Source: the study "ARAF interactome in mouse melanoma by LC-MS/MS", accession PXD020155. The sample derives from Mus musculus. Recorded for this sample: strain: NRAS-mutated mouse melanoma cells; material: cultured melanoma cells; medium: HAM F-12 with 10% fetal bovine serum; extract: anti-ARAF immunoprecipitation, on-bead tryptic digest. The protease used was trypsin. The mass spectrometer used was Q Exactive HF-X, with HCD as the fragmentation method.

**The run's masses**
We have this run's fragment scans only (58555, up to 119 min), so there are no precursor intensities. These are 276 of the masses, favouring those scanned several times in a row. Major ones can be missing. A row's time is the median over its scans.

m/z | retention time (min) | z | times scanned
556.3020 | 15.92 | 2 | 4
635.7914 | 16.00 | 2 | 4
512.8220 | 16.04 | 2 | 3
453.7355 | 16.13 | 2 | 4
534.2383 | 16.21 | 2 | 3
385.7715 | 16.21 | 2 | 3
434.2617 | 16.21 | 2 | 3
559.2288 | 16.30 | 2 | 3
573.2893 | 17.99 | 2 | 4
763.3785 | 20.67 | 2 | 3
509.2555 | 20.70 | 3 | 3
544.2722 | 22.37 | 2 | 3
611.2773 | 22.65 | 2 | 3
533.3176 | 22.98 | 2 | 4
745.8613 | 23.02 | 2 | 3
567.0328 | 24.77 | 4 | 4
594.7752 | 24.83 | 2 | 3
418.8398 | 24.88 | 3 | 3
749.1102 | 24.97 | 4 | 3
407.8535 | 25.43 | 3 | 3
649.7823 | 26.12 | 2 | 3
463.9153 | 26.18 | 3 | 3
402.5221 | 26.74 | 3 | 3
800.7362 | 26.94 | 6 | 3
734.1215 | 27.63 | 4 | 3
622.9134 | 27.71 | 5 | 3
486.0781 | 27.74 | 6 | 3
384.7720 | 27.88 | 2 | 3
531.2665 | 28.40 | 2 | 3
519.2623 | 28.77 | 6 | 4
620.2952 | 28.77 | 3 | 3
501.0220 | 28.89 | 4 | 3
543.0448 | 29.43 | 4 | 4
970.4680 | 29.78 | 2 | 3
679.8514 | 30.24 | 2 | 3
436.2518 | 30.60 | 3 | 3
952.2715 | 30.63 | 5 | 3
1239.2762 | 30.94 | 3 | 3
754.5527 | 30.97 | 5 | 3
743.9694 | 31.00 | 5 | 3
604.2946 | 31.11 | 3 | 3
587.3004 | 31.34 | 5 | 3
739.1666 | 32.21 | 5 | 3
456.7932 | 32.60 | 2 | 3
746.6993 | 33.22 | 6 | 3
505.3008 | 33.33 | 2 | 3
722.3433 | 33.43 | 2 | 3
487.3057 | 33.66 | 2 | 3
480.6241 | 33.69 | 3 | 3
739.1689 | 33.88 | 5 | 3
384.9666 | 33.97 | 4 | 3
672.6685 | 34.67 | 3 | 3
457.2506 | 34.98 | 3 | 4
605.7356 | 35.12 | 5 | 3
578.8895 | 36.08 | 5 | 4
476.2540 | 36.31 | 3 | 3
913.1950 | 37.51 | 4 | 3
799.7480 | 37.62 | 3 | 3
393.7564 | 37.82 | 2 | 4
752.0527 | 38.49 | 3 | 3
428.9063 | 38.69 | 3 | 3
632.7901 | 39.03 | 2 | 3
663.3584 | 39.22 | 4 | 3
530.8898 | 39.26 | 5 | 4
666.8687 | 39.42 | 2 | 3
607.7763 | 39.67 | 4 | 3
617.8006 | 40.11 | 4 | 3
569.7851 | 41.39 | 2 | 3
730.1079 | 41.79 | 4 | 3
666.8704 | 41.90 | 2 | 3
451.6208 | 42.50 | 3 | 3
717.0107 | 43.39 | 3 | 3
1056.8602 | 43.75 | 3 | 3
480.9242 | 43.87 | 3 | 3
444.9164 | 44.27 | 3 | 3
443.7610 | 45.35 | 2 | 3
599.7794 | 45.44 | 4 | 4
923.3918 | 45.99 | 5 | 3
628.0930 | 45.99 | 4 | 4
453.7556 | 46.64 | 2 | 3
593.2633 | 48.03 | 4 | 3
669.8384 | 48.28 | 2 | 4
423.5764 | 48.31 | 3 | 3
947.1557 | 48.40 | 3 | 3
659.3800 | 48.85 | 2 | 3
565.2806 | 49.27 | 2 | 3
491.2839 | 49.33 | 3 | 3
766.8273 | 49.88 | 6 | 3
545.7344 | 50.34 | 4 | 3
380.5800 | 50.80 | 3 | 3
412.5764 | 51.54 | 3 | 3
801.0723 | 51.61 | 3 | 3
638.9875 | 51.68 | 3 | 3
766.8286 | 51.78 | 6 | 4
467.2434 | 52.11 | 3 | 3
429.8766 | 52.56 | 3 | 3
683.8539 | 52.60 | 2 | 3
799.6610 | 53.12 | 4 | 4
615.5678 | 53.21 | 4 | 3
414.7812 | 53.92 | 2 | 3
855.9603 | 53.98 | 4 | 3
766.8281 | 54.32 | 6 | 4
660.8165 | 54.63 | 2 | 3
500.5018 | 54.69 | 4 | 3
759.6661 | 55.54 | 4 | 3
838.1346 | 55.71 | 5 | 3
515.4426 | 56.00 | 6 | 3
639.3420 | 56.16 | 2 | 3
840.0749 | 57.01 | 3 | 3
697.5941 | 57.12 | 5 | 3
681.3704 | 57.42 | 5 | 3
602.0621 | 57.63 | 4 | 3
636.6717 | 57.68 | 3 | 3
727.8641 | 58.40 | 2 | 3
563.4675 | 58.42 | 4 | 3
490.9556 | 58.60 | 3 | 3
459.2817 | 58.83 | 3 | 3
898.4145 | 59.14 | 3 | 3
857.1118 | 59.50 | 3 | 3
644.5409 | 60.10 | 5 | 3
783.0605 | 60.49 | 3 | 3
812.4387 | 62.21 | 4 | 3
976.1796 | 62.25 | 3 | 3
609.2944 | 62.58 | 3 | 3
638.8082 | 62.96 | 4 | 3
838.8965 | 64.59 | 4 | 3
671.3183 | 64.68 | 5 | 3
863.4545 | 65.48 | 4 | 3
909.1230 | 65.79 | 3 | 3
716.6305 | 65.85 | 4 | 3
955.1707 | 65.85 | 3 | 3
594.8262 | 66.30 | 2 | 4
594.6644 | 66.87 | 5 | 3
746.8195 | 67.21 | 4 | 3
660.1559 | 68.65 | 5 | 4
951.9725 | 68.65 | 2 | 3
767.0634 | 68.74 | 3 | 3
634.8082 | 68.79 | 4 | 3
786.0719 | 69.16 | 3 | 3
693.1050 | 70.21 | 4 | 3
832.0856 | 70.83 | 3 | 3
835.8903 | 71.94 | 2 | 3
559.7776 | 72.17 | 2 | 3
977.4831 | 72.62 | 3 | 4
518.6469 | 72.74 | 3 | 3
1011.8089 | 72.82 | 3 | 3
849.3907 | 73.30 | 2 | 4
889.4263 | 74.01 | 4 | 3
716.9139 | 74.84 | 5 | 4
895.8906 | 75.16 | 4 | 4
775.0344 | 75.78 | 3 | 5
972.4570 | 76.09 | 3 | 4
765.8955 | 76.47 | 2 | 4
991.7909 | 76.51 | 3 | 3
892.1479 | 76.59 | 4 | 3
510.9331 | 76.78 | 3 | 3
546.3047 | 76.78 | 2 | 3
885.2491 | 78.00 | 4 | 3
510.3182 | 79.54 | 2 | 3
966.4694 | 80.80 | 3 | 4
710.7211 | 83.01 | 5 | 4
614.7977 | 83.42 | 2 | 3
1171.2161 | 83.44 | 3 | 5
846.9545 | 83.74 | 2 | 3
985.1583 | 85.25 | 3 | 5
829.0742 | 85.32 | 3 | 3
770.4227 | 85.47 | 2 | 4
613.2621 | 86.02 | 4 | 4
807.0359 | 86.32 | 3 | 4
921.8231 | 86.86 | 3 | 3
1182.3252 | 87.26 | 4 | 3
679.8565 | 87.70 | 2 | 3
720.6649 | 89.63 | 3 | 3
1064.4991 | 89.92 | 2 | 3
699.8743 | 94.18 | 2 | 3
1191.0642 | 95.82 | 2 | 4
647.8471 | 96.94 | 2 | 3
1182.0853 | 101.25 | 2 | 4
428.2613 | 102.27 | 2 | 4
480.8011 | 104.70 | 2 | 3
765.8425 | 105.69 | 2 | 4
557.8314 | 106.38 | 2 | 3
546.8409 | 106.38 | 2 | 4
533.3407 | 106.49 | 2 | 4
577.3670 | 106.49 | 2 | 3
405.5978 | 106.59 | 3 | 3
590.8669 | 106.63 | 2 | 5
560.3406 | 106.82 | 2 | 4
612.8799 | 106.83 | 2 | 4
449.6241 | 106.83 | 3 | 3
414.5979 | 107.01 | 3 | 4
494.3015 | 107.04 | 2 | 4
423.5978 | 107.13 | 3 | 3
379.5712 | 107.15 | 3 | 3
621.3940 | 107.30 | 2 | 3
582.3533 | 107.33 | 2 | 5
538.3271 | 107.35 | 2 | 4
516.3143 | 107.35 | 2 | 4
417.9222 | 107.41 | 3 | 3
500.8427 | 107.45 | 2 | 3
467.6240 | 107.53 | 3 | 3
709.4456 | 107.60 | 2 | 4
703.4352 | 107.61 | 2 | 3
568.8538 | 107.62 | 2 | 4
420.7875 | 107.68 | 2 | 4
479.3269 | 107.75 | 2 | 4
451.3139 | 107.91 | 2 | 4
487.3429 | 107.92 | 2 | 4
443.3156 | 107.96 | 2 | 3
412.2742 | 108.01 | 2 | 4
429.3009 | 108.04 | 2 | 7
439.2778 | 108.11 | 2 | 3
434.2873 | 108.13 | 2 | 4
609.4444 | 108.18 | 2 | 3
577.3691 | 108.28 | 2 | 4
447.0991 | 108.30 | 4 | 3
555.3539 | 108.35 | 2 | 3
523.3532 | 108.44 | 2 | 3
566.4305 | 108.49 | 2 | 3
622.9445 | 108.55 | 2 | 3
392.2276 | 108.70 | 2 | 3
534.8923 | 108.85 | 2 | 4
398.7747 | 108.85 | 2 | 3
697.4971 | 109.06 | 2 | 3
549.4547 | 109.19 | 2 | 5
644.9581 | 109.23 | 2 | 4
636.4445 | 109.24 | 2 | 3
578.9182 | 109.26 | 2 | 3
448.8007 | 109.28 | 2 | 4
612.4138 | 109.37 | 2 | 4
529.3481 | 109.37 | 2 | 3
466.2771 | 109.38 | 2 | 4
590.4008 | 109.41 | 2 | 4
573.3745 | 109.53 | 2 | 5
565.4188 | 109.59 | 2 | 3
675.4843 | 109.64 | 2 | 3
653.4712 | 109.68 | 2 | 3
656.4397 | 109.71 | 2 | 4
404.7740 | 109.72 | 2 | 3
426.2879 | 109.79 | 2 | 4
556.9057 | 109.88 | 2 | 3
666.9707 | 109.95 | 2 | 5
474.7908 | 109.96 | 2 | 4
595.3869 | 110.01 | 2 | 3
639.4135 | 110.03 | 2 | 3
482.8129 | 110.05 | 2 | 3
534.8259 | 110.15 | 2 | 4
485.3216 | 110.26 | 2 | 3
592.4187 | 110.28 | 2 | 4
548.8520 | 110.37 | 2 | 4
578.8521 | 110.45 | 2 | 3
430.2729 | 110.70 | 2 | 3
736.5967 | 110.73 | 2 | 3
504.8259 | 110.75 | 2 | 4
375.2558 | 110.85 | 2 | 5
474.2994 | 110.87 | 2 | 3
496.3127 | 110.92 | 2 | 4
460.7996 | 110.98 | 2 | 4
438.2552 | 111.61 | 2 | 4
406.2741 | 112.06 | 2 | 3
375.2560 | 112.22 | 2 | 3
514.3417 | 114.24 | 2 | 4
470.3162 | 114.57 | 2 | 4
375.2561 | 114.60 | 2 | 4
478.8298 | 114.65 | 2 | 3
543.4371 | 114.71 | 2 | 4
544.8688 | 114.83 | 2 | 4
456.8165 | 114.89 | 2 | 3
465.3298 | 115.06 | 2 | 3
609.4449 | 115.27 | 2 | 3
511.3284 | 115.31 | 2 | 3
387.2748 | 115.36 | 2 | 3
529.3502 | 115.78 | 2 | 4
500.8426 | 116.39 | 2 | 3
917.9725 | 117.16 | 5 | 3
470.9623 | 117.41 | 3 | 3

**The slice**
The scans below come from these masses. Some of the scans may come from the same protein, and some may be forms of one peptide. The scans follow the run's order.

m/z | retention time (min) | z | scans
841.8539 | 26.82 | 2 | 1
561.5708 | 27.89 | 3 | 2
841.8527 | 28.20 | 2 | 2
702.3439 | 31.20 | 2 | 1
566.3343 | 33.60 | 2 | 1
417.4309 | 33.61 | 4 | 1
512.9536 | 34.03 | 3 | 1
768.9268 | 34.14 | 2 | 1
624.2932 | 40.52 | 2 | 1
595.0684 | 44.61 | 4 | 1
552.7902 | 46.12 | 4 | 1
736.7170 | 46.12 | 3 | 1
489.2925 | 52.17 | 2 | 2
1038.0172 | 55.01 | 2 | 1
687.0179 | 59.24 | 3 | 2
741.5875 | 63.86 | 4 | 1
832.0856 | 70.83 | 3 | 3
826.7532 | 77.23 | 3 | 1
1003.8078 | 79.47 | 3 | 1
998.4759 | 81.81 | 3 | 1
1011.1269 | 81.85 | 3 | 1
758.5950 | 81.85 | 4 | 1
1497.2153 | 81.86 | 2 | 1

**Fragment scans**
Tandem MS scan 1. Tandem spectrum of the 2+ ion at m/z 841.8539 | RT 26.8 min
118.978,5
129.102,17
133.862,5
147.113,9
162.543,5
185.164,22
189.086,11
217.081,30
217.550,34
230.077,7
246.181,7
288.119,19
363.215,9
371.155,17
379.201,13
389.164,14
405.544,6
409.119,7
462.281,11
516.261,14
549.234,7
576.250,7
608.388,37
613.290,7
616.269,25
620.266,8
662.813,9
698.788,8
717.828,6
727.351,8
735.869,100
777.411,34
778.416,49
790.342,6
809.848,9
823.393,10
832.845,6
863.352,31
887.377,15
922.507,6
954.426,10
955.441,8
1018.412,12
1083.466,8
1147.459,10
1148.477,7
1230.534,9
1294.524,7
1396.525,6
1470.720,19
Annotation: 129.102 is y1-H2O; 147.113 is y1; 189.086 is a2; 217.081 is b2; 288.119 is b3; 371.155 is b4-H2O; 379.201 is y3; 389.164 is b4; 516.261 is y4; 809.848 is prec-CH4SO++; 832.845 is prec-H2O++; 887.377 is y7; 954.426 is y8-CH4SO; 1018.412 is y8; 1083.466 is y9-CH4SO; 1147.459 is y9; 1230.534 is y10-CH4SO; 1294.524 is y10
Peptide call: SEATFEMSM(ox)HHTMK
Conf.: 95%

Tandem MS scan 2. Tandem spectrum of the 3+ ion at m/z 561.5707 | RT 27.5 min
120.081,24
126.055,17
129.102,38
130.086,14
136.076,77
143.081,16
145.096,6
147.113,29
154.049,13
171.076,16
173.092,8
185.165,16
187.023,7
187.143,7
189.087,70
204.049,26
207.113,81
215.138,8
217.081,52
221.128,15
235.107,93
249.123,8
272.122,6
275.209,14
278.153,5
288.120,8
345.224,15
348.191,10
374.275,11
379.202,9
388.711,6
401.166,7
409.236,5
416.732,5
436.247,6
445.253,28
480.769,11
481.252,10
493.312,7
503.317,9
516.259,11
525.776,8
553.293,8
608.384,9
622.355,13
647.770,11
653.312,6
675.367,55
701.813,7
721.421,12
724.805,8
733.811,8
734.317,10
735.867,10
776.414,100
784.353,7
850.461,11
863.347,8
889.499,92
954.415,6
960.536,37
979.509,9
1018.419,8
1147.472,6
Same neutral mass as scan 1, at another charge. A modification may sit on another residue here, which would move the fragments between the two sites. Recurring here: scan 1's b2, b3, y1, y3, y4, y8 and y9.
Annotation: 120.081 is imm. F; 129.102 is y1-H2O; 130.086 is y1-NH3; 147.113 is y1; 189.087 is a2; 217.081 is b2; 278.153 is y2; 288.120 is b3; 379.202 is y3; 516.259 is y4; 647.770 is y10++; 653.312 is y5; 701.813 is y12-CH4SO++; 724.805 is y12-H2O++; 733.811 is y12++; 734.317 is y12++ iso1; 784.353 is y6; 1018.419 is y8; 1147.472 is y9
Peptide call: SEATFEM(ox)SMHHTMK
Conf.: 85%
Lower-ranked matches: SEATFEMSM(ox)HHTMK (prob. 15%)

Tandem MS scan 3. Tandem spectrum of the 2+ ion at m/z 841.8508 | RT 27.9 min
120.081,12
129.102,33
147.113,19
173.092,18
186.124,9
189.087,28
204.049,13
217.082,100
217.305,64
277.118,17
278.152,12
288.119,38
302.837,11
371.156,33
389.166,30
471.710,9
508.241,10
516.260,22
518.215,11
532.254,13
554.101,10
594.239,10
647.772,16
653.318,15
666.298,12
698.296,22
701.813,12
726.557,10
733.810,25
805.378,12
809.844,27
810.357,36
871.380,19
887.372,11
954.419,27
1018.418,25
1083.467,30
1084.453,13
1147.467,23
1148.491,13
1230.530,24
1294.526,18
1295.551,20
The same neutral mass as scan 2, in a different charge state and at about the same time. Recurring here: that scan's y1, y2, y4, y5, y8, y9, y10++ and y12++.
Annotation: 120.081 is imm. F; 129.102 is y1-H2O; 147.113 is y1; 173.092 is int(AT); 189.087 is a2; 217.082 is b2; 277.118 is int(FE); 278.152 is y2; 288.119 is b3; 371.156 is b4-H2O; 389.166 is b4; 516.260 is y4; 647.772 is y10++; 653.318 is y5; 666.298 is y11-CH4SO++; 698.296 is y11++; 701.813 is y12-CH4SO++; 733.810 is y12++; 1018.418 is y8; 1083.467 is y9-CH4SO; 1147.467 is y9; 1230.530 is y10-CH4SO; 1294.526 is y10
Peptide call: SEATFEM(ox)SMHHTMK
Conf.: 55%
Lower-ranked matches: SEATFEMSM(ox)HHTMK (prob. 40%)

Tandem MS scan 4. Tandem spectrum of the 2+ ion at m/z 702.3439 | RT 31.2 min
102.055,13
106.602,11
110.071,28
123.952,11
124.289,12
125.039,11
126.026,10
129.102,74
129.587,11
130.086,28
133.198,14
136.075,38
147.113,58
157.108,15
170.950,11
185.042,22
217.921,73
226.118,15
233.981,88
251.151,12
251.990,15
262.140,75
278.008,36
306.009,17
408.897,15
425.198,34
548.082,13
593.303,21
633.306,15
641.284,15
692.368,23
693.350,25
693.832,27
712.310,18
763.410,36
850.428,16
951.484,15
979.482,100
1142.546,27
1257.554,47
Annotation: 102.055 is imm. E; 129.102 is y1-H2O; 130.086 is y1-NH3; 136.075 is imm. Y; 147.113 is y1; 262.140 is y2; 425.198 is y3; 593.303 is b5; 641.284 is y5; 692.368 is b6; 693.350 is prec-H2O++; 693.832 is prec-NH3++; 712.310 is y6; 763.410 is b7; 850.428 is b8; 951.484 is a9; 979.482 is b9; 1142.546 is b10; 1257.554 is b11
Peptide call: RSYSVVASEYDK
Conf.: 99%

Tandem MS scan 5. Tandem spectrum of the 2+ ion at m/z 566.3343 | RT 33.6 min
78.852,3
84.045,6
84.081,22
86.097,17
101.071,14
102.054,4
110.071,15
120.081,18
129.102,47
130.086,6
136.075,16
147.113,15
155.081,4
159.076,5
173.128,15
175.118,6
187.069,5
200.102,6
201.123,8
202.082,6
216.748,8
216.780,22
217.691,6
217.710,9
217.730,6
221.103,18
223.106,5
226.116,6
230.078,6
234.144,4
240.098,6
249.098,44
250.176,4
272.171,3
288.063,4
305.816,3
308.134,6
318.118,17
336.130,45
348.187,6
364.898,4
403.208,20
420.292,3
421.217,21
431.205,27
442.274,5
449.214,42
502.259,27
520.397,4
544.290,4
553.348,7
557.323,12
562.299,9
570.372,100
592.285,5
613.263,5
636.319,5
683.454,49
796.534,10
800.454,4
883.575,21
Annotation: 84.045 is a1; 84.081 is imm. K-NH3; 86.097 is imm. L/I; 101.071 is imm. Q; 110.071 is imm. H; 129.102 is y1-H2O; 130.086 is y1-NH3; 147.113 is y1; 173.128 is int(SI-CO); 201.123 is int(SI); 221.103 is a2; 249.098 is b2; 308.134 is a3; 318.118 is b3-H2O; 336.130 is b3; 421.217 is a4; 431.205 is b4-H2O; 449.214 is b4; 544.290 is b5-H2O; 553.348 is y5-NH3; 562.299 is b5; 570.372 is y5; 683.454 is y6; 796.534 is y7; 883.575 is y8
Peptide call: (pyro)-QHSILPARVK
Conf.: 99%

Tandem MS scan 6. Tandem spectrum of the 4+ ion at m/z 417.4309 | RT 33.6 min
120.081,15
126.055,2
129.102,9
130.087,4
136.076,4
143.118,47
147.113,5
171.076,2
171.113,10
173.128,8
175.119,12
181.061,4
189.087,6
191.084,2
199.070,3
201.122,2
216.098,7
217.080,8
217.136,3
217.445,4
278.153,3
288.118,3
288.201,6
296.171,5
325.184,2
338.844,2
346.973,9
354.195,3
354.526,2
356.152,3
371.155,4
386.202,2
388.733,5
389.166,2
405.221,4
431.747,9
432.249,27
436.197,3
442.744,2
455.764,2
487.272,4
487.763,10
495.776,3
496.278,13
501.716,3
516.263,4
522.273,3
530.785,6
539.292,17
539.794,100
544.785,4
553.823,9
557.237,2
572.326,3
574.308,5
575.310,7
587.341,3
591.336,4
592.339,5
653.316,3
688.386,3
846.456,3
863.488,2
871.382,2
Compared with scan 2, this peptide measures about 16.00 Da lighter. Shared peaks include that scan's b2, b3, y1, y2, y4 and y5.
Annotation: 120.081 is imm. F; 129.102 is y1-H2O; 130.087 is y1-NH3; 147.113 is y1; 189.087 is a2; 199.070 is b2-H2O; 217.080 is b2; 278.153 is y2; 288.118 is b3; 371.155 is b4-H2O; 389.166 is b4; 436.197 is y7++; 501.716 is y8++; 516.263 is y4; 557.237 is y9-H2O++; 653.316 is y5; 871.382 is y7
Peptide call: SEATFEMSMHHTMK
Conf.: 90%

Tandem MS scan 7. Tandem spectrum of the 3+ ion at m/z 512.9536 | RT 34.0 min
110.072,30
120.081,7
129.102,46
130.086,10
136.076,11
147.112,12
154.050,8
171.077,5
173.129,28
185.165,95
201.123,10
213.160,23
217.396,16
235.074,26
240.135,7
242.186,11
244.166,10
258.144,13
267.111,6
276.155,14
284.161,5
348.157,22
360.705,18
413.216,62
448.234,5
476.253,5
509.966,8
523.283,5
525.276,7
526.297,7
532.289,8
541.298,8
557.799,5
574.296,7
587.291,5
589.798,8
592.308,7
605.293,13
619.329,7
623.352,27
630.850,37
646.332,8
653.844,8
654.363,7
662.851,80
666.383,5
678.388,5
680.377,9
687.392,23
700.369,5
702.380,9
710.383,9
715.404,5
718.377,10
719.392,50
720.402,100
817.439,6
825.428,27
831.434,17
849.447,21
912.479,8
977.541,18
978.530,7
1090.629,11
Annotation: 110.072 is imm. H; 129.102 is y1-H2O; 130.086 is y1-NH3; 147.112 is y1; 173.129 is int(LS-CO); 185.165 is a2; 201.123 is int(LS); 213.160 is b2; 235.074 is int(SM(ox)); 242.186 is int(LK); 258.144 is y2-H2O; 267.111 is int(HE); 276.155 is y2; 348.157 is int(LSM(ox)); 360.705 is y6++; 413.216 is y3; 476.253 is int(SM(ox)LK); 526.297 is y4; 574.296 is int(PPLHE); 619.329 is y10++; 623.352 is y5; 630.850 is y11-CH4SO++; 653.844 is y11-H2O++; 662.851 is y11++; 687.392 is y12-CH4SO++; 710.383 is y12-H2O++; 719.392 is y12++; 720.402 is y6; 817.439 is b7; 831.434 is y7-H2O; 849.447 is y7; 977.541 is y8; 1090.629 is y9
Peptide call: VLSM(ox)LKEPPLHEK
Conf.: 99%

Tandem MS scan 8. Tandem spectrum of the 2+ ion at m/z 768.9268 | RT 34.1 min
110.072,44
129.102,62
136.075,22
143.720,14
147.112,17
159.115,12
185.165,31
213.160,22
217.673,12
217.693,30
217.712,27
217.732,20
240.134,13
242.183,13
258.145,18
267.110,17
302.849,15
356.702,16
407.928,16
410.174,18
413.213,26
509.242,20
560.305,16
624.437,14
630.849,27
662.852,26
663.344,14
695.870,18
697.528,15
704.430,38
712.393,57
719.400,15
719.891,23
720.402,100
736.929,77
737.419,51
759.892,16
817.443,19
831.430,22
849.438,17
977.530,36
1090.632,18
Same neutral mass as scan 7, in a different charge state and at about the same time. The peaks in common include scan 7's y1, y3, y6, y7, y8, y9, y11++ and y12++.
Annotation: 110.072 is imm. H; 129.102 is y1-H2O; 147.112 is y1; 185.165 is a2; 213.160 is b2; 242.183 is int(LK); 258.145 is y2-H2O; 267.110 is int(HE); 413.213 is y3; 560.305 is b5; 630.849 is y11-CH4SO++; 662.852 is y11++; 695.870 is b12++; 719.400 is y12++; 720.402 is y6; 736.929 is prec-CH4SO++; 817.443 is b7; 831.430 is y7-H2O; 849.438 is y7; 977.530 is y8; 1090.632 is y9
Peptide call: VLSM(ox)LKEPPLHEK
Conf.: 99%

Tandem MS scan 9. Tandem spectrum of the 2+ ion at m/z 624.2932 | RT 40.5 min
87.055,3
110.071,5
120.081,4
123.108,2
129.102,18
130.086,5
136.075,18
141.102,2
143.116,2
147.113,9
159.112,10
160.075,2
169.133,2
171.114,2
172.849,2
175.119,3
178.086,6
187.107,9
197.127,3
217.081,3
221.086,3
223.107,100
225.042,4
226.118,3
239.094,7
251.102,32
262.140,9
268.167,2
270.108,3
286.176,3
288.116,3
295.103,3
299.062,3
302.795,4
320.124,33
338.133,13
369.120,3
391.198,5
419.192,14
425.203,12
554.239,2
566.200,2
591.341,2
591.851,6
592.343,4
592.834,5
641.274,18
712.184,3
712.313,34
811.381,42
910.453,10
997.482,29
Compared with scan 4, the neutral mass is about 156.10 Da lighter. Shared peaks include that scan's y1, y2, y3, y5 and y6.
Annotation: 129.102 is y1-H2O; 130.086 is y1-NH3; 136.075 is imm. Y; 143.116 is int(VA-CO); 147.113 is y1; 159.112 is int(SV-CO); 171.114 is int(VA); 187.107 is int(SV); 217.081 is int(SE); 223.107 is a2; 251.102 is b2; 262.140 is y2; 268.167 is int(SVV-H2O); 286.176 is int(SVV); 320.124 is b3-H2O; 338.133 is b3; 419.192 is b4-H2O; 425.203 is y3; 554.239 is y4; 641.274 is y5; 712.313 is y6; 811.381 is y7; 910.453 is y8; 997.482 is y9
Peptide call: SYSVVASEYDK
Conf.: 99%

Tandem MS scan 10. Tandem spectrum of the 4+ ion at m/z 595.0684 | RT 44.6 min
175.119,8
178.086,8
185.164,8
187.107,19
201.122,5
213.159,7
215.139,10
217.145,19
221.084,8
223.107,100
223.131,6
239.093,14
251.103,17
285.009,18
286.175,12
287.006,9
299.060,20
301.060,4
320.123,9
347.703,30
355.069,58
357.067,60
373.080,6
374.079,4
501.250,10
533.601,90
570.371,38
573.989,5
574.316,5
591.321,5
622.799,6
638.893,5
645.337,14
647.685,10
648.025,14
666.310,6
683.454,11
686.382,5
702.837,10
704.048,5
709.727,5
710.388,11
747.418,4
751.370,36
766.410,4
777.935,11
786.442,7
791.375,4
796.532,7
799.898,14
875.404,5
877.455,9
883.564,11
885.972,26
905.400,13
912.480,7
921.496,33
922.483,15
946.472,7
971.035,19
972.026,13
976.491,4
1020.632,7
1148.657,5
Against scan 5, this peptide measures about 1245.59 Da heavier. Shared peaks include that scan's y5, y6, y7 and y8.
Annotation: 223.107 is a2; 251.103 is b2; 286.175 is int(SVV); 320.123 is b3-H2O; 570.371 is y5; 638.893 is y11++; 647.685 is y17+++; 648.025 is y17+++ iso1; 683.454 is y6; 709.727 is y19+++; 777.935 is y13++; 791.375 is b14++; 796.532 is y7; 877.455 is y15-NH3++; 883.564 is y8; 885.972 is y15++; 912.480 is y16-H2O++; 921.496 is y16++; 971.035 is y17++; 1020.632 is y9
Peptide call: SYSVVASEYDKQHSILPARVK
Conf.: 99%

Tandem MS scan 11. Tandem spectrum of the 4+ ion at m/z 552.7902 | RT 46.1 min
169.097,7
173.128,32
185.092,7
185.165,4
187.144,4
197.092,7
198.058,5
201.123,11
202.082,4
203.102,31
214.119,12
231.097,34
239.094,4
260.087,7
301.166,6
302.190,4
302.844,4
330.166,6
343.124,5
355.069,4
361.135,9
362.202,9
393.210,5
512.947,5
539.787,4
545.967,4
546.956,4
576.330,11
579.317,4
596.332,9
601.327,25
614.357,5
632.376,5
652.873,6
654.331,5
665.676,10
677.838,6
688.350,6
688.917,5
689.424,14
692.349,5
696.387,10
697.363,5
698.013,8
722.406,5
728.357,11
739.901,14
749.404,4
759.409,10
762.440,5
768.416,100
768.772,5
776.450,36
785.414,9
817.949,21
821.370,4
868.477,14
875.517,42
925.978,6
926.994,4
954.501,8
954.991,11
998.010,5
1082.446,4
Annotation: 173.128 is int(TV-CO); 185.092 is int(PS); 197.092 is b2-NH3; 201.123 is int(TV); 202.082 is int(NS); 214.119 is b2; 260.087 is int(SGD); 301.166 is y5++; 361.135 is int(SGDT); 393.210 is y7++; 539.787 is y9++; 579.317 is y16+++; 596.332 is y10++; 601.327 is y5; 652.873 is y11++; 665.676 is y19+++; 688.350 is y6; 696.387 is y12++; 739.901 is y13++; 759.409 is y14-H2O++; 768.416 is y14++; 785.414 is y7; 817.949 is y15++; 868.477 is y16++; 925.978 is y17++; 954.501 is y18++; 998.010 is y19++
Peptide call: VNSGDTVGSSLLRHPSPELSR
Conf.: 99%
Further peaks fit a co-eluting peptide: TEVSLTLTNK/2 at m/z 553.31, with 231.097 is b2; 330.166 is b3; 362.202 is y3; 576.330 is y5; 776.450 is y7; 875.517 is y8

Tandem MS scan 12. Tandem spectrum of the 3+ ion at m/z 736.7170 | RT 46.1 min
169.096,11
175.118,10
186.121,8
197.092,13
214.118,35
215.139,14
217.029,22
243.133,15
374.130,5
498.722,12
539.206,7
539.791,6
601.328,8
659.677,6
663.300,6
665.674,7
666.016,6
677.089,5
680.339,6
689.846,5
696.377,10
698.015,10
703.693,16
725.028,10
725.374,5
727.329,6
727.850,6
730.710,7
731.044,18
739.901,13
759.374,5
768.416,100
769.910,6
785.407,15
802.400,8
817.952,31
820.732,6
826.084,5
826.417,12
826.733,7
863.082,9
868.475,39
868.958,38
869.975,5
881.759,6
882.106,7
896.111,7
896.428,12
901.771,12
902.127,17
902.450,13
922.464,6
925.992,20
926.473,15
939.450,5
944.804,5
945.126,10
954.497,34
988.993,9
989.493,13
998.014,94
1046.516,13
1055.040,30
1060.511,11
Same neutral mass as scan 11, at another charge and at about the same time. Shared peaks include scan 11's y13++, y14++, y15++, y16++, y17++, y18++, y19++ and y19+++.
Annotation: 175.118 is y1; 186.121 is a2; 197.092 is b2-NH3; 214.118 is b2; 215.139 is int(EL-CO); 243.133 is int(EL); 374.130 is int(NSGD); 539.791 is y9++; 601.328 is y5; 665.674 is y19+++; 703.693 is y20+++; 730.710 is prec-H2O+++; 731.044 is prec-NH3+++; 739.901 is y13++; 768.416 is y14++; 785.407 is y7; 817.952 is y15++; 868.475 is y16++; 922.464 is y8; 925.992 is y17++; 954.497 is y18++; 989.493 is y19-NH3++; 998.014 is y19++; 1046.516 is y20-NH3++; 1055.040 is y20++
Peptide call: VNSGDTVGSSLLRHPSPELSR
Conf.: 99%

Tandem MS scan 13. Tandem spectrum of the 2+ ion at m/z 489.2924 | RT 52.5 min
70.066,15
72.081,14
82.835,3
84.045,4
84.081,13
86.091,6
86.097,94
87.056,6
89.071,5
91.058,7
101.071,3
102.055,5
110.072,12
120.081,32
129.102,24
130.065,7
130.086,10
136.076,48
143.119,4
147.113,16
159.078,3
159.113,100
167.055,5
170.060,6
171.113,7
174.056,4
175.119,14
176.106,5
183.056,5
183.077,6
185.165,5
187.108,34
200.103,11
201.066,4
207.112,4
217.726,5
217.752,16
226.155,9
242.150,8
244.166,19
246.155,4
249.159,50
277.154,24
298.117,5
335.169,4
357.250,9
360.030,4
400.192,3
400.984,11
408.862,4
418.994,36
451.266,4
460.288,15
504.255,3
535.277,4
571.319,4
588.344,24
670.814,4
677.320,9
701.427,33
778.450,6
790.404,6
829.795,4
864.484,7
Annotation: 84.045 is imm. Q-NH3; 86.097 is imm. L/I; 101.071 is imm. Q; 136.076 is imm. Y; 175.119 is y1; 246.155 is y2; 249.159 is a2; 277.154 is b2; 460.288 is y4; 571.319 is y5-NH3; 588.344 is y5; 701.427 is y6; 864.484 is y7
Peptide call: LYLQTLAR
Conf.: 99%

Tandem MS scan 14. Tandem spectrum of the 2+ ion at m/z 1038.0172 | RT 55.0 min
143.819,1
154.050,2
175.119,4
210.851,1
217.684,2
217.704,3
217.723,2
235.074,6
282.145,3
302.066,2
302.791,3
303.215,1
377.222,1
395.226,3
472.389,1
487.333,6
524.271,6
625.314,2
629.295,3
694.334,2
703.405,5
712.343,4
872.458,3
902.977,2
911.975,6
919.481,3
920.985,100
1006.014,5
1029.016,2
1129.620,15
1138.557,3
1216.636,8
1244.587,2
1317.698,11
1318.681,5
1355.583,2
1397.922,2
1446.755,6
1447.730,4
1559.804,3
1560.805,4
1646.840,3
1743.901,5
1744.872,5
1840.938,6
Annotation: 175.119 is y1; 235.074 is b2; 282.145 is int(PPS); 303.215 is y2; 395.226 is int(PPSL); 487.333 is y4; 524.271 is int(PPSLE); 625.314 is int(PPSLET); 629.295 is b6; 694.334 is b7-CH4SO; 703.405 is y6; 872.458 is y16++; 911.975 is y17-H2O++; 919.481 is y8; 920.985 is y17++; 1006.014 is prec-CH4SO++; 1029.016 is prec-H2O++; 1129.620 is y10; 1138.557 is b11-H2O; 1216.636 is y11; 1317.698 is y12; 1446.755 is y13; 1559.804 is y14; 1560.805 is y14 iso1; 1646.840 is y15; 1743.901 is y16; 1840.938 is y17
Peptide call: SM(ox)PPSLETSPITDTDLAKR
Conf.: 99%

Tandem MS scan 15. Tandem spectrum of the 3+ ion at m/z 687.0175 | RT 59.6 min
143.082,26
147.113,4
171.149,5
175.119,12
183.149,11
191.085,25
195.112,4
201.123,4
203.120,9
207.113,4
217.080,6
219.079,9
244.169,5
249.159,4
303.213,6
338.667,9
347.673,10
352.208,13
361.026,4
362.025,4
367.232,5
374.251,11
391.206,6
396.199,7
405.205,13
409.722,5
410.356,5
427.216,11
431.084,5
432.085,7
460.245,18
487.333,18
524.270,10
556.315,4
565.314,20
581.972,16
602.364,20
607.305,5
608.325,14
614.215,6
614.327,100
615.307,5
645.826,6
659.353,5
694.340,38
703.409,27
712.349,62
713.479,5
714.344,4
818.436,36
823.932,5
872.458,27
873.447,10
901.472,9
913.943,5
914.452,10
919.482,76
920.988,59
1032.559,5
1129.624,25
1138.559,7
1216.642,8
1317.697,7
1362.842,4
Compared with scan 14, the neutral mass is about 15.99 Da lighter. Recurring here: scan 14's y4, y6, y8, y10, y11, y12, y16++ and y17++. Shifted by that mass: scan 14's b2 to 219.079.
Annotation: 175.119 is y1; 191.085 is a2; 195.112 is int(PP); 201.123 is int(SL); 217.080 is int(TD); 219.079 is b2; 244.169 is y4++; 303.213 is y2; 352.208 is y6++; 374.251 is y3; 409.722 is y7++; 427.216 is int(PSLE); 460.245 is y8++; 487.333 is y4; 524.270 is int(PPSLE); 565.314 is y10++; 581.972 is y16+++; 602.364 is y5; 614.327 is y17+++; 659.353 is y12++; 703.409 is y6; 818.436 is y7; 823.932 is y15++; 872.458 is y16++; 901.472 is y8-H2O; 919.482 is y8; 920.988 is y17++; 1032.559 is y9; 1129.624 is y10; 1216.642 is y11; 1317.697 is y12
Peptide call: SMPPSLETSPITDTDLAKR
Conf.: 99%

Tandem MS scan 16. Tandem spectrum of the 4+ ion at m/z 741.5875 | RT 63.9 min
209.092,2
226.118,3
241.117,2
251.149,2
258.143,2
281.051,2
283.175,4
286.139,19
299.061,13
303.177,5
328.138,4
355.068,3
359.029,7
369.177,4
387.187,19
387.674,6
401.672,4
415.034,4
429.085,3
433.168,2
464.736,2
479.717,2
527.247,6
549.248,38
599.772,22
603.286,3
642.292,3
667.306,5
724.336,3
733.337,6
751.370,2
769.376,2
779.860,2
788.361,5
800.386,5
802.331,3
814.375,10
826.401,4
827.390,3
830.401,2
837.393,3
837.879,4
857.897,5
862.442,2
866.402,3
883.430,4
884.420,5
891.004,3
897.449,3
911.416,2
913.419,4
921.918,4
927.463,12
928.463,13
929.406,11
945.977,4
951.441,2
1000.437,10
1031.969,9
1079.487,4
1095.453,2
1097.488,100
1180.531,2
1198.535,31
Annotation: 328.138 is b5++; 401.672 is b6++; 479.717 is b8++; 800.386 is y12++; 802.331 is b6; 857.897 is y13++; 913.419 is y14-NH3++; 921.918 is y14++; 1031.969 is y16++
Peptide call: HHHENFVGYQDDNLFQDEMRYLR
Conf.: 90%

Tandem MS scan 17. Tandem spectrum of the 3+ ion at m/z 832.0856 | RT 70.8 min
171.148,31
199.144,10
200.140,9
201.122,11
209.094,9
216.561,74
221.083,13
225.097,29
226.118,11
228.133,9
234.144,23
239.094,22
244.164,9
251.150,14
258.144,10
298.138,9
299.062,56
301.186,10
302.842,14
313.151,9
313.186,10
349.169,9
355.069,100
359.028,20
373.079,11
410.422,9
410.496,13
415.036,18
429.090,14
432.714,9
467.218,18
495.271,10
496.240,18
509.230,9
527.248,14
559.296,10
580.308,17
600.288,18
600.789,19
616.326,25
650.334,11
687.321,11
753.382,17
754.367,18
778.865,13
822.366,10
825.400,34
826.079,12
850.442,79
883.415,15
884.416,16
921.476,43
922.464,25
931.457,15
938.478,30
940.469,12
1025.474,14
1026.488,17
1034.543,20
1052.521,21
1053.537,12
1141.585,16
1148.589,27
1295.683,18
Annotation: 225.097 is b2; 234.144 is y2; 467.218 is b4; 559.296 is y5; 580.308 is b5; 600.288 is b11++; 600.789 is b11++ iso1; 616.326 is y6; 753.382 is y7; 754.367 is b7; 778.865 is y14++; 825.400 is b8; 826.079 is prec-H2O+++; 850.442 is y8; 921.476 is y9; 931.457 is b17-NH3++; 938.478 is b9; 1034.543 is y10; 1052.521 is b10; 1148.589 is y11; 1295.683 is y12
Peptide call: HSLEISSALNM(ox)FNIAPHGPDISK
Conf.: 99%

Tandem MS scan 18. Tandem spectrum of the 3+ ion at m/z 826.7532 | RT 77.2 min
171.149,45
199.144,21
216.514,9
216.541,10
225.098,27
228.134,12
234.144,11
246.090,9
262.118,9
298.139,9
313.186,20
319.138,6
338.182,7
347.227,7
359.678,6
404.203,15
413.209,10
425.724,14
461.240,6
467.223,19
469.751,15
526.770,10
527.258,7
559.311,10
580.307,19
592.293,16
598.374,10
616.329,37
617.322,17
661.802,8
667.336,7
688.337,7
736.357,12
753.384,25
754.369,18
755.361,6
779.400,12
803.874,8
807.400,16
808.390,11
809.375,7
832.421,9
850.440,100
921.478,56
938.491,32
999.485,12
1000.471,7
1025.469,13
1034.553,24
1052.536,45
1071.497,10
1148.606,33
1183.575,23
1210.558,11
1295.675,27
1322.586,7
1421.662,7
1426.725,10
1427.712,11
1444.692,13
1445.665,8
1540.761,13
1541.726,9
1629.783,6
Against scan 17, the neutral mass is about 16.00 Da lighter. Recurring here: scan 17's y2, y6, y7, y8, y9, y10, y11 and y12. Shifted by that mass, divided by the ion's charge: scan 17's b11++ to 592.293.
Annotation: 225.098 is b2; 228.134 is int(LN); 234.144 is y2; 246.090 is int(NM); 262.118 is int(FN); 338.182 is b3; 347.227 is y3; 404.203 is b8-H2O++; 413.209 is b8++; 425.724 is y8++; 461.240 is y9++; 467.223 is b4; 469.751 is b9++; 526.770 is b10++; 559.311 is y5; 580.307 is b5; 592.293 is b11++; 616.329 is y6; 667.336 is b6; 736.357 is b7-H2O; 753.384 is y7; 754.369 is b7; 779.400 is b14++; 807.400 is b8-H2O; 832.421 is y8-H2O; 850.440 is y8; 921.478 is y9; 938.491 is b9; 1000.471 is b19-NH3++; 1034.553 is y10; 1052.536 is b10; 1148.606 is y11; 1183.575 is b11; 1295.675 is y12; 1426.725 is y13; 1444.692 is b13; 1540.761 is y14
Peptide call: HSLEISSALNMFNIAPHGPDISK
Conf.: 99%

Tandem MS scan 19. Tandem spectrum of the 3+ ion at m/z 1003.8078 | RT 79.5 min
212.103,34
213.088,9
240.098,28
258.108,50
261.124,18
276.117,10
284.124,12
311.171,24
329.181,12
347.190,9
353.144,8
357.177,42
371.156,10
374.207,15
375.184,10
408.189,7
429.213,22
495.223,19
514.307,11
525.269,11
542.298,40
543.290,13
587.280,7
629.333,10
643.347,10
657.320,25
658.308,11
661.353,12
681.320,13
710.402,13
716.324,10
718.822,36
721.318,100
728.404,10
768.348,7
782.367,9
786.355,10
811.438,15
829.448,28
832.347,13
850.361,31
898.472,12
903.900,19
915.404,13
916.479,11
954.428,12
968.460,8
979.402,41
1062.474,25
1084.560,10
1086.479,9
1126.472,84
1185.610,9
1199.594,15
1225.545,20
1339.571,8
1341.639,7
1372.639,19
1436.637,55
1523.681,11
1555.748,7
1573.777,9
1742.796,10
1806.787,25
Annotation: 212.103 is int(PN); 213.088 is int(PD); 258.108 is b3-H2O; 261.124 is int(PY); 276.117 is b3; 284.124 is int(PDA); 311.171 is int(PNV); 347.190 is a4; 357.177 is b4-H2O; 371.156 is int(PDAS); 374.207 is int(PYI); 375.184 is b4; 408.189 is y3; 429.213 is int(PAPY); 495.223 is y4; 525.269 is b6-H2O; 542.298 is int(PAPYI); 587.280 is int(PNVFE); 629.333 is int(PAPYIS); 657.320 is y6-CH4SO; 661.353 is int(PYISVT); 716.324 is int(PNVFEE); 718.822 is y12++; 721.318 is y6; 832.347 is y7-H2O; 850.361 is y7; 898.472 is b9-H2O; 903.900 is y16++; 915.404 is y8-CH4SO; 916.479 is b9; 954.428 is y17++; 979.402 is y8; 1062.474 is y9-CH4SO; 1084.560 is b11-H2O; 1126.472 is y9; 1185.610 is b12-H2O; 1225.545 is y10; 1339.571 is y11; 1372.639 is y12-CH4SO; 1436.637 is y12; 1523.681 is y13; 1555.748 is b16-H2O; 1573.777 is b16; 1742.796 is y16-CH4SO; 1806.787 is y16
Peptide call: STSVPAPYISVTPDASPNVFEEPESNM(ox)K
Conf.: 99%

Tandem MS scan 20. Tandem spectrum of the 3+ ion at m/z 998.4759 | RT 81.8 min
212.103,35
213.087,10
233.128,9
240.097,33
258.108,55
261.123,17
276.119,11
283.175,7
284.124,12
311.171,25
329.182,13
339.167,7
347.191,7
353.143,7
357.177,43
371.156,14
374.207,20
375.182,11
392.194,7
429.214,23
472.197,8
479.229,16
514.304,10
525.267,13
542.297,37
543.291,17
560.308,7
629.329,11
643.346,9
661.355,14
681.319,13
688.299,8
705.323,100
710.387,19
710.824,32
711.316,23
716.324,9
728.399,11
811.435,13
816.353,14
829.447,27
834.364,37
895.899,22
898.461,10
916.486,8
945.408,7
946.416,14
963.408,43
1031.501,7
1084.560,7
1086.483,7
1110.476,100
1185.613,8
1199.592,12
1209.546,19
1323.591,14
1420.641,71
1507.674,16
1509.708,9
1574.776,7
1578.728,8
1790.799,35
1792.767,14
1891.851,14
Against scan 19, this peptide measures about 16.00 Da lighter. The peaks in common include scan 19's b3 and b9. Moved by the same mass: scan 19's y3 to 392.194, y4 to 479.229, y6 to 705.323, y7 to 834.364, y8 to 963.408.
Annotation: 212.103 is int(PN); 213.087 is int(PD); 258.108 is b3-H2O; 261.123 is y2-NH3; 276.119 is b3; 284.124 is int(PDA); 311.171 is int(PNV); 357.177 is b4-H2O; 371.156 is int(PDAS); 374.207 is int(PYI); 392.194 is y3; 429.214 is int(PAPY); 479.229 is y4; 525.267 is b6-H2O; 542.297 is int(PAPYI); 560.308 is int(PYISV); 629.329 is int(PAPYIS); 661.355 is int(PYISVT); 688.299 is y6-NH3; 705.323 is y6; 710.824 is y12++; 716.324 is int(PNVFEE); 816.353 is y7-H2O; 834.364 is y7; 895.899 is y16++; 898.461 is b9-H2O; 916.486 is b9; 946.416 is y17++; 963.408 is y8; 1084.560 is b11-H2O; 1110.476 is y9; 1185.613 is b12-H2O; 1209.546 is y10; 1323.591 is y11; 1420.641 is y12; 1507.674 is y13; 1790.799 is y16; 1891.851 is y17
Peptide call: STSVPAPYISVTPDASPNVFEEPESNMK
Conf.: 99%

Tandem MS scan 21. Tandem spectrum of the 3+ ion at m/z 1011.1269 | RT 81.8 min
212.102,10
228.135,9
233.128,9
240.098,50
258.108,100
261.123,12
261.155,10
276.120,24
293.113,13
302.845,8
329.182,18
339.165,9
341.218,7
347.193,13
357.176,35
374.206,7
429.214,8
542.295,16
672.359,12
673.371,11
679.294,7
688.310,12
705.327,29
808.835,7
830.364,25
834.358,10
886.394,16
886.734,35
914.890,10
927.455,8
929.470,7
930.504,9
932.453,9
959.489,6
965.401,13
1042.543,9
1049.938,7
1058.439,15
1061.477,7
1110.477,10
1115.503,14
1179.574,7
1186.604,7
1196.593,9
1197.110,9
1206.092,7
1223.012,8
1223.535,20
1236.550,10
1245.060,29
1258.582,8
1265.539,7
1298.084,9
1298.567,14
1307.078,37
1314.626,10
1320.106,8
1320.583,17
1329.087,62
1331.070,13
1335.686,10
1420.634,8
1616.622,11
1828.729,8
Annotation: 212.102 is int(PN); 258.108 is b3-H2O; 261.123 is y2-NH3; 276.120 is b3; 357.176 is b4-H2O; 374.206 is int(PYI); 429.214 is int(PAPY); 542.295 is int(PAPYI); 688.310 is y6-NH3; 705.327 is y6; 834.358 is y7; 914.890 is y16++; 965.401 is y17++; 1049.938 is y19-NH3++; 1058.439 is y19++; 1110.477 is y9; 1236.550 is y22-NH3++; 1245.060 is y22++; 1320.106 is y24-H2O++; 1320.583 is y24-NH3++; 1329.087 is y24++; 1420.634 is y12; 1828.729 is y16
Peptide call: STSVPAPYISVTPDASPNVFEEPESNMK and a potassium ion in place of a proton (+37.956 Da), position not fixed by the fragments
Conf.: 40%

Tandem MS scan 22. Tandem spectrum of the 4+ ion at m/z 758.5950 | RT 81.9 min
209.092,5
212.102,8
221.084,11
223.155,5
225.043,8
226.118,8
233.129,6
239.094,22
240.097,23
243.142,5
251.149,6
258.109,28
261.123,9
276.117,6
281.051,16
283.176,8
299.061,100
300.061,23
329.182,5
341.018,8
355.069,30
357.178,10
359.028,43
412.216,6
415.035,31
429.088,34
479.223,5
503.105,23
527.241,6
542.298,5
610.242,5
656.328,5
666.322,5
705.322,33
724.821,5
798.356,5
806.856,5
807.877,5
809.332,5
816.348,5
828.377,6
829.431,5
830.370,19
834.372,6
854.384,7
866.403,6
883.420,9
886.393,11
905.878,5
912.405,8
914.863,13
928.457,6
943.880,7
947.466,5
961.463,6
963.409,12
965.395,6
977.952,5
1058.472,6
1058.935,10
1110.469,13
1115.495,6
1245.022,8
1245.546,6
Annotation: 258.109 is b3-H2O; 261.123 is y2-NH3; 276.117 is b3; 357.178 is b4-H2O; 479.223 is y4; 705.322 is y6; 816.348 is y7-H2O; 834.372 is y7; 905.878 is y16-H2O++; 914.863 is y16++; 963.409 is y8; 965.395 is y17++; 1110.469 is y9; 1245.022 is y22++
Peptide call: STSVPAPYISVTPDASPNVFEEPESNMK, carrying a calcium ion in place of two protons (+37.947 Da) at an undetermined site
Conf.: 40%

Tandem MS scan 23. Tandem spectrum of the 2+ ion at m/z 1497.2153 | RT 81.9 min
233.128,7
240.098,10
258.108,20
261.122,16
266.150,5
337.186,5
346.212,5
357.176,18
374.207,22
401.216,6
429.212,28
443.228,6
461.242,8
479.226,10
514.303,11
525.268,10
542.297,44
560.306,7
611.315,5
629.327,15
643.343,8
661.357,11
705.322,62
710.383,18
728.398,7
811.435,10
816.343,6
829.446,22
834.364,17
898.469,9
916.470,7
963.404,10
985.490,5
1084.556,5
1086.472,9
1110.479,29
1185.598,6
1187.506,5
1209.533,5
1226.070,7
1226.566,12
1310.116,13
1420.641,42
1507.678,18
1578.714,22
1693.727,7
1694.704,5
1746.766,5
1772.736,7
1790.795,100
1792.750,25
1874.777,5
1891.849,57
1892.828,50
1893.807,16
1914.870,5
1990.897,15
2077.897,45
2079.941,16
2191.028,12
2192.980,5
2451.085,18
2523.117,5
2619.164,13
Same neutral mass as scan 20, in a different charge state and at about the same time. The peaks in common include scan 20's y7, y8, y9, y10, y12, y13, y16 and y17.
Annotation: 258.108 is b3-H2O; 261.122 is y2-NH3; 266.150 is int(PAP); 357.176 is b4-H2O; 374.207 is int(PYI); 429.212 is int(PAPY); 461.242 is int(PYIS); 479.226 is y4; 525.268 is b6-H2O; 542.297 is int(PAPYI); 560.306 is int(PYISV); 629.327 is int(PAPYIS); 661.357 is int(PYISVT); 705.322 is y6; 816.343 is y7-H2O; 834.364 is y7; 898.469 is b9-H2O; 916.470 is b9; 963.404 is y8; 985.490 is b10-H2O; 1084.556 is b11-H2O; 1110.479 is y9; 1185.598 is b12-H2O; 1209.533 is y10; 1226.070 is y22++; 1226.566 is y22++ iso1; 1310.116 is y24++; 1420.641 is y12; 1507.678 is y13; 1578.714 is y14; 1693.727 is y15; 1790.795 is y16; 1874.777 is y17-NH3; 1891.849 is y17; 1990.897 is y18; 2077.897 is y19; 2191.028 is y20
Peptide call: STSVPAPYISVTPDASPNVFEEPESNMK
Conf.: 99%

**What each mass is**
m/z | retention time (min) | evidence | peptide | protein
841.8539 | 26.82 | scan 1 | SEATFEMSM(ox)HHTMK | Mycbp2
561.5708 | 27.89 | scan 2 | SEATFEM(ox)SMHHTMK (site uncertain) | Mycbp2
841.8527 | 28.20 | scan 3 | SEATFEM(ox)SMHHTMK (site uncertain) | Mycbp2
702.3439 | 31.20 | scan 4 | RSYSVVASEYDK | Mycbp2
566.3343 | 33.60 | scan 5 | (pyro)-QHSILPARVK | Mycbp2
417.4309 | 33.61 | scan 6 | SEATFEMSMHHTMK | Mycbp2
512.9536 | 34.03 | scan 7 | VLSM(ox)LKEPPLHEK | Mycbp2
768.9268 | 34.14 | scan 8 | VLSM(ox)LKEPPLHEK | Mycbp2
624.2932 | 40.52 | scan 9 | SYSVVASEYDK | Mycbp2
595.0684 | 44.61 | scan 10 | SYSVVASEYDKQHSILPARVK | Mycbp2
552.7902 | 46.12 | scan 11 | VNSGDTVGSSLLRHPSPELSR | Mycbp2
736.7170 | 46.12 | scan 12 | VNSGDTVGSSLLRHPSPELSR | Mycbp2
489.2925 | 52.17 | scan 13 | LYLQTLAR | Mycbp2
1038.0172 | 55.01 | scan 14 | SM(ox)PPSLETSPITDTDLAKR | Mycbp2
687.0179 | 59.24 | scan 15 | SMPPSLETSPITDTDLAKR | Mycbp2
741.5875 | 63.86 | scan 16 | HHHENFVGYQDDNLFQDEMRYLR | Mycbp2
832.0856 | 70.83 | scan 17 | HSLEISSALNM(ox)FNIAPHGPDISK | Mycbp2
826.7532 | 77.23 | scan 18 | HSLEISSALNMFNIAPHGPDISK | Mycbp2
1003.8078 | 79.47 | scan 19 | STSVPAPYISVTPDASPNVFEEPESNM(ox)K | Mycbp2
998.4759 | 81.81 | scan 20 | STSVPAPYISVTPDASPNVFEEPESNMK | Mycbp2
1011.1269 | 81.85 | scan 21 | STSVPAPYISVTPDASPNVFEEPESNMK and a potassium ion in place of a proton (+37.956 Da), position not fixed by the fragments (only a guess) | Mycbp2, if the peptide is right
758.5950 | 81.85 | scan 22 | STSVPAPYISVTPDASPNVFEEPESNMK and a calcium ion in place of two protons (+37.947 Da), position not fixed by the fragments (only a guess) | Mycbp2, if the peptide is right
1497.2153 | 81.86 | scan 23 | STSVPAPYISVTPDASPNVFEEPESNMK | Mycbp2

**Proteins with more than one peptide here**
- Scans 1, 2, 3, 4, 5, 6, 7, 8, 9, 10, 11, 12, 13, 14, 15, 16, 17, 18, 19, 20 and 23: 12 peptides of E3 ubiquitin-protein ligase MYCBP2 (Mycbp2, Q7TPH6). These scans cover residues 3161-3183, 3192-3204, 3210-3223, 3465-3542, 3547-3568 and 3575-3595 of its 4749 residues. Scans 21 and 22 may belong here too.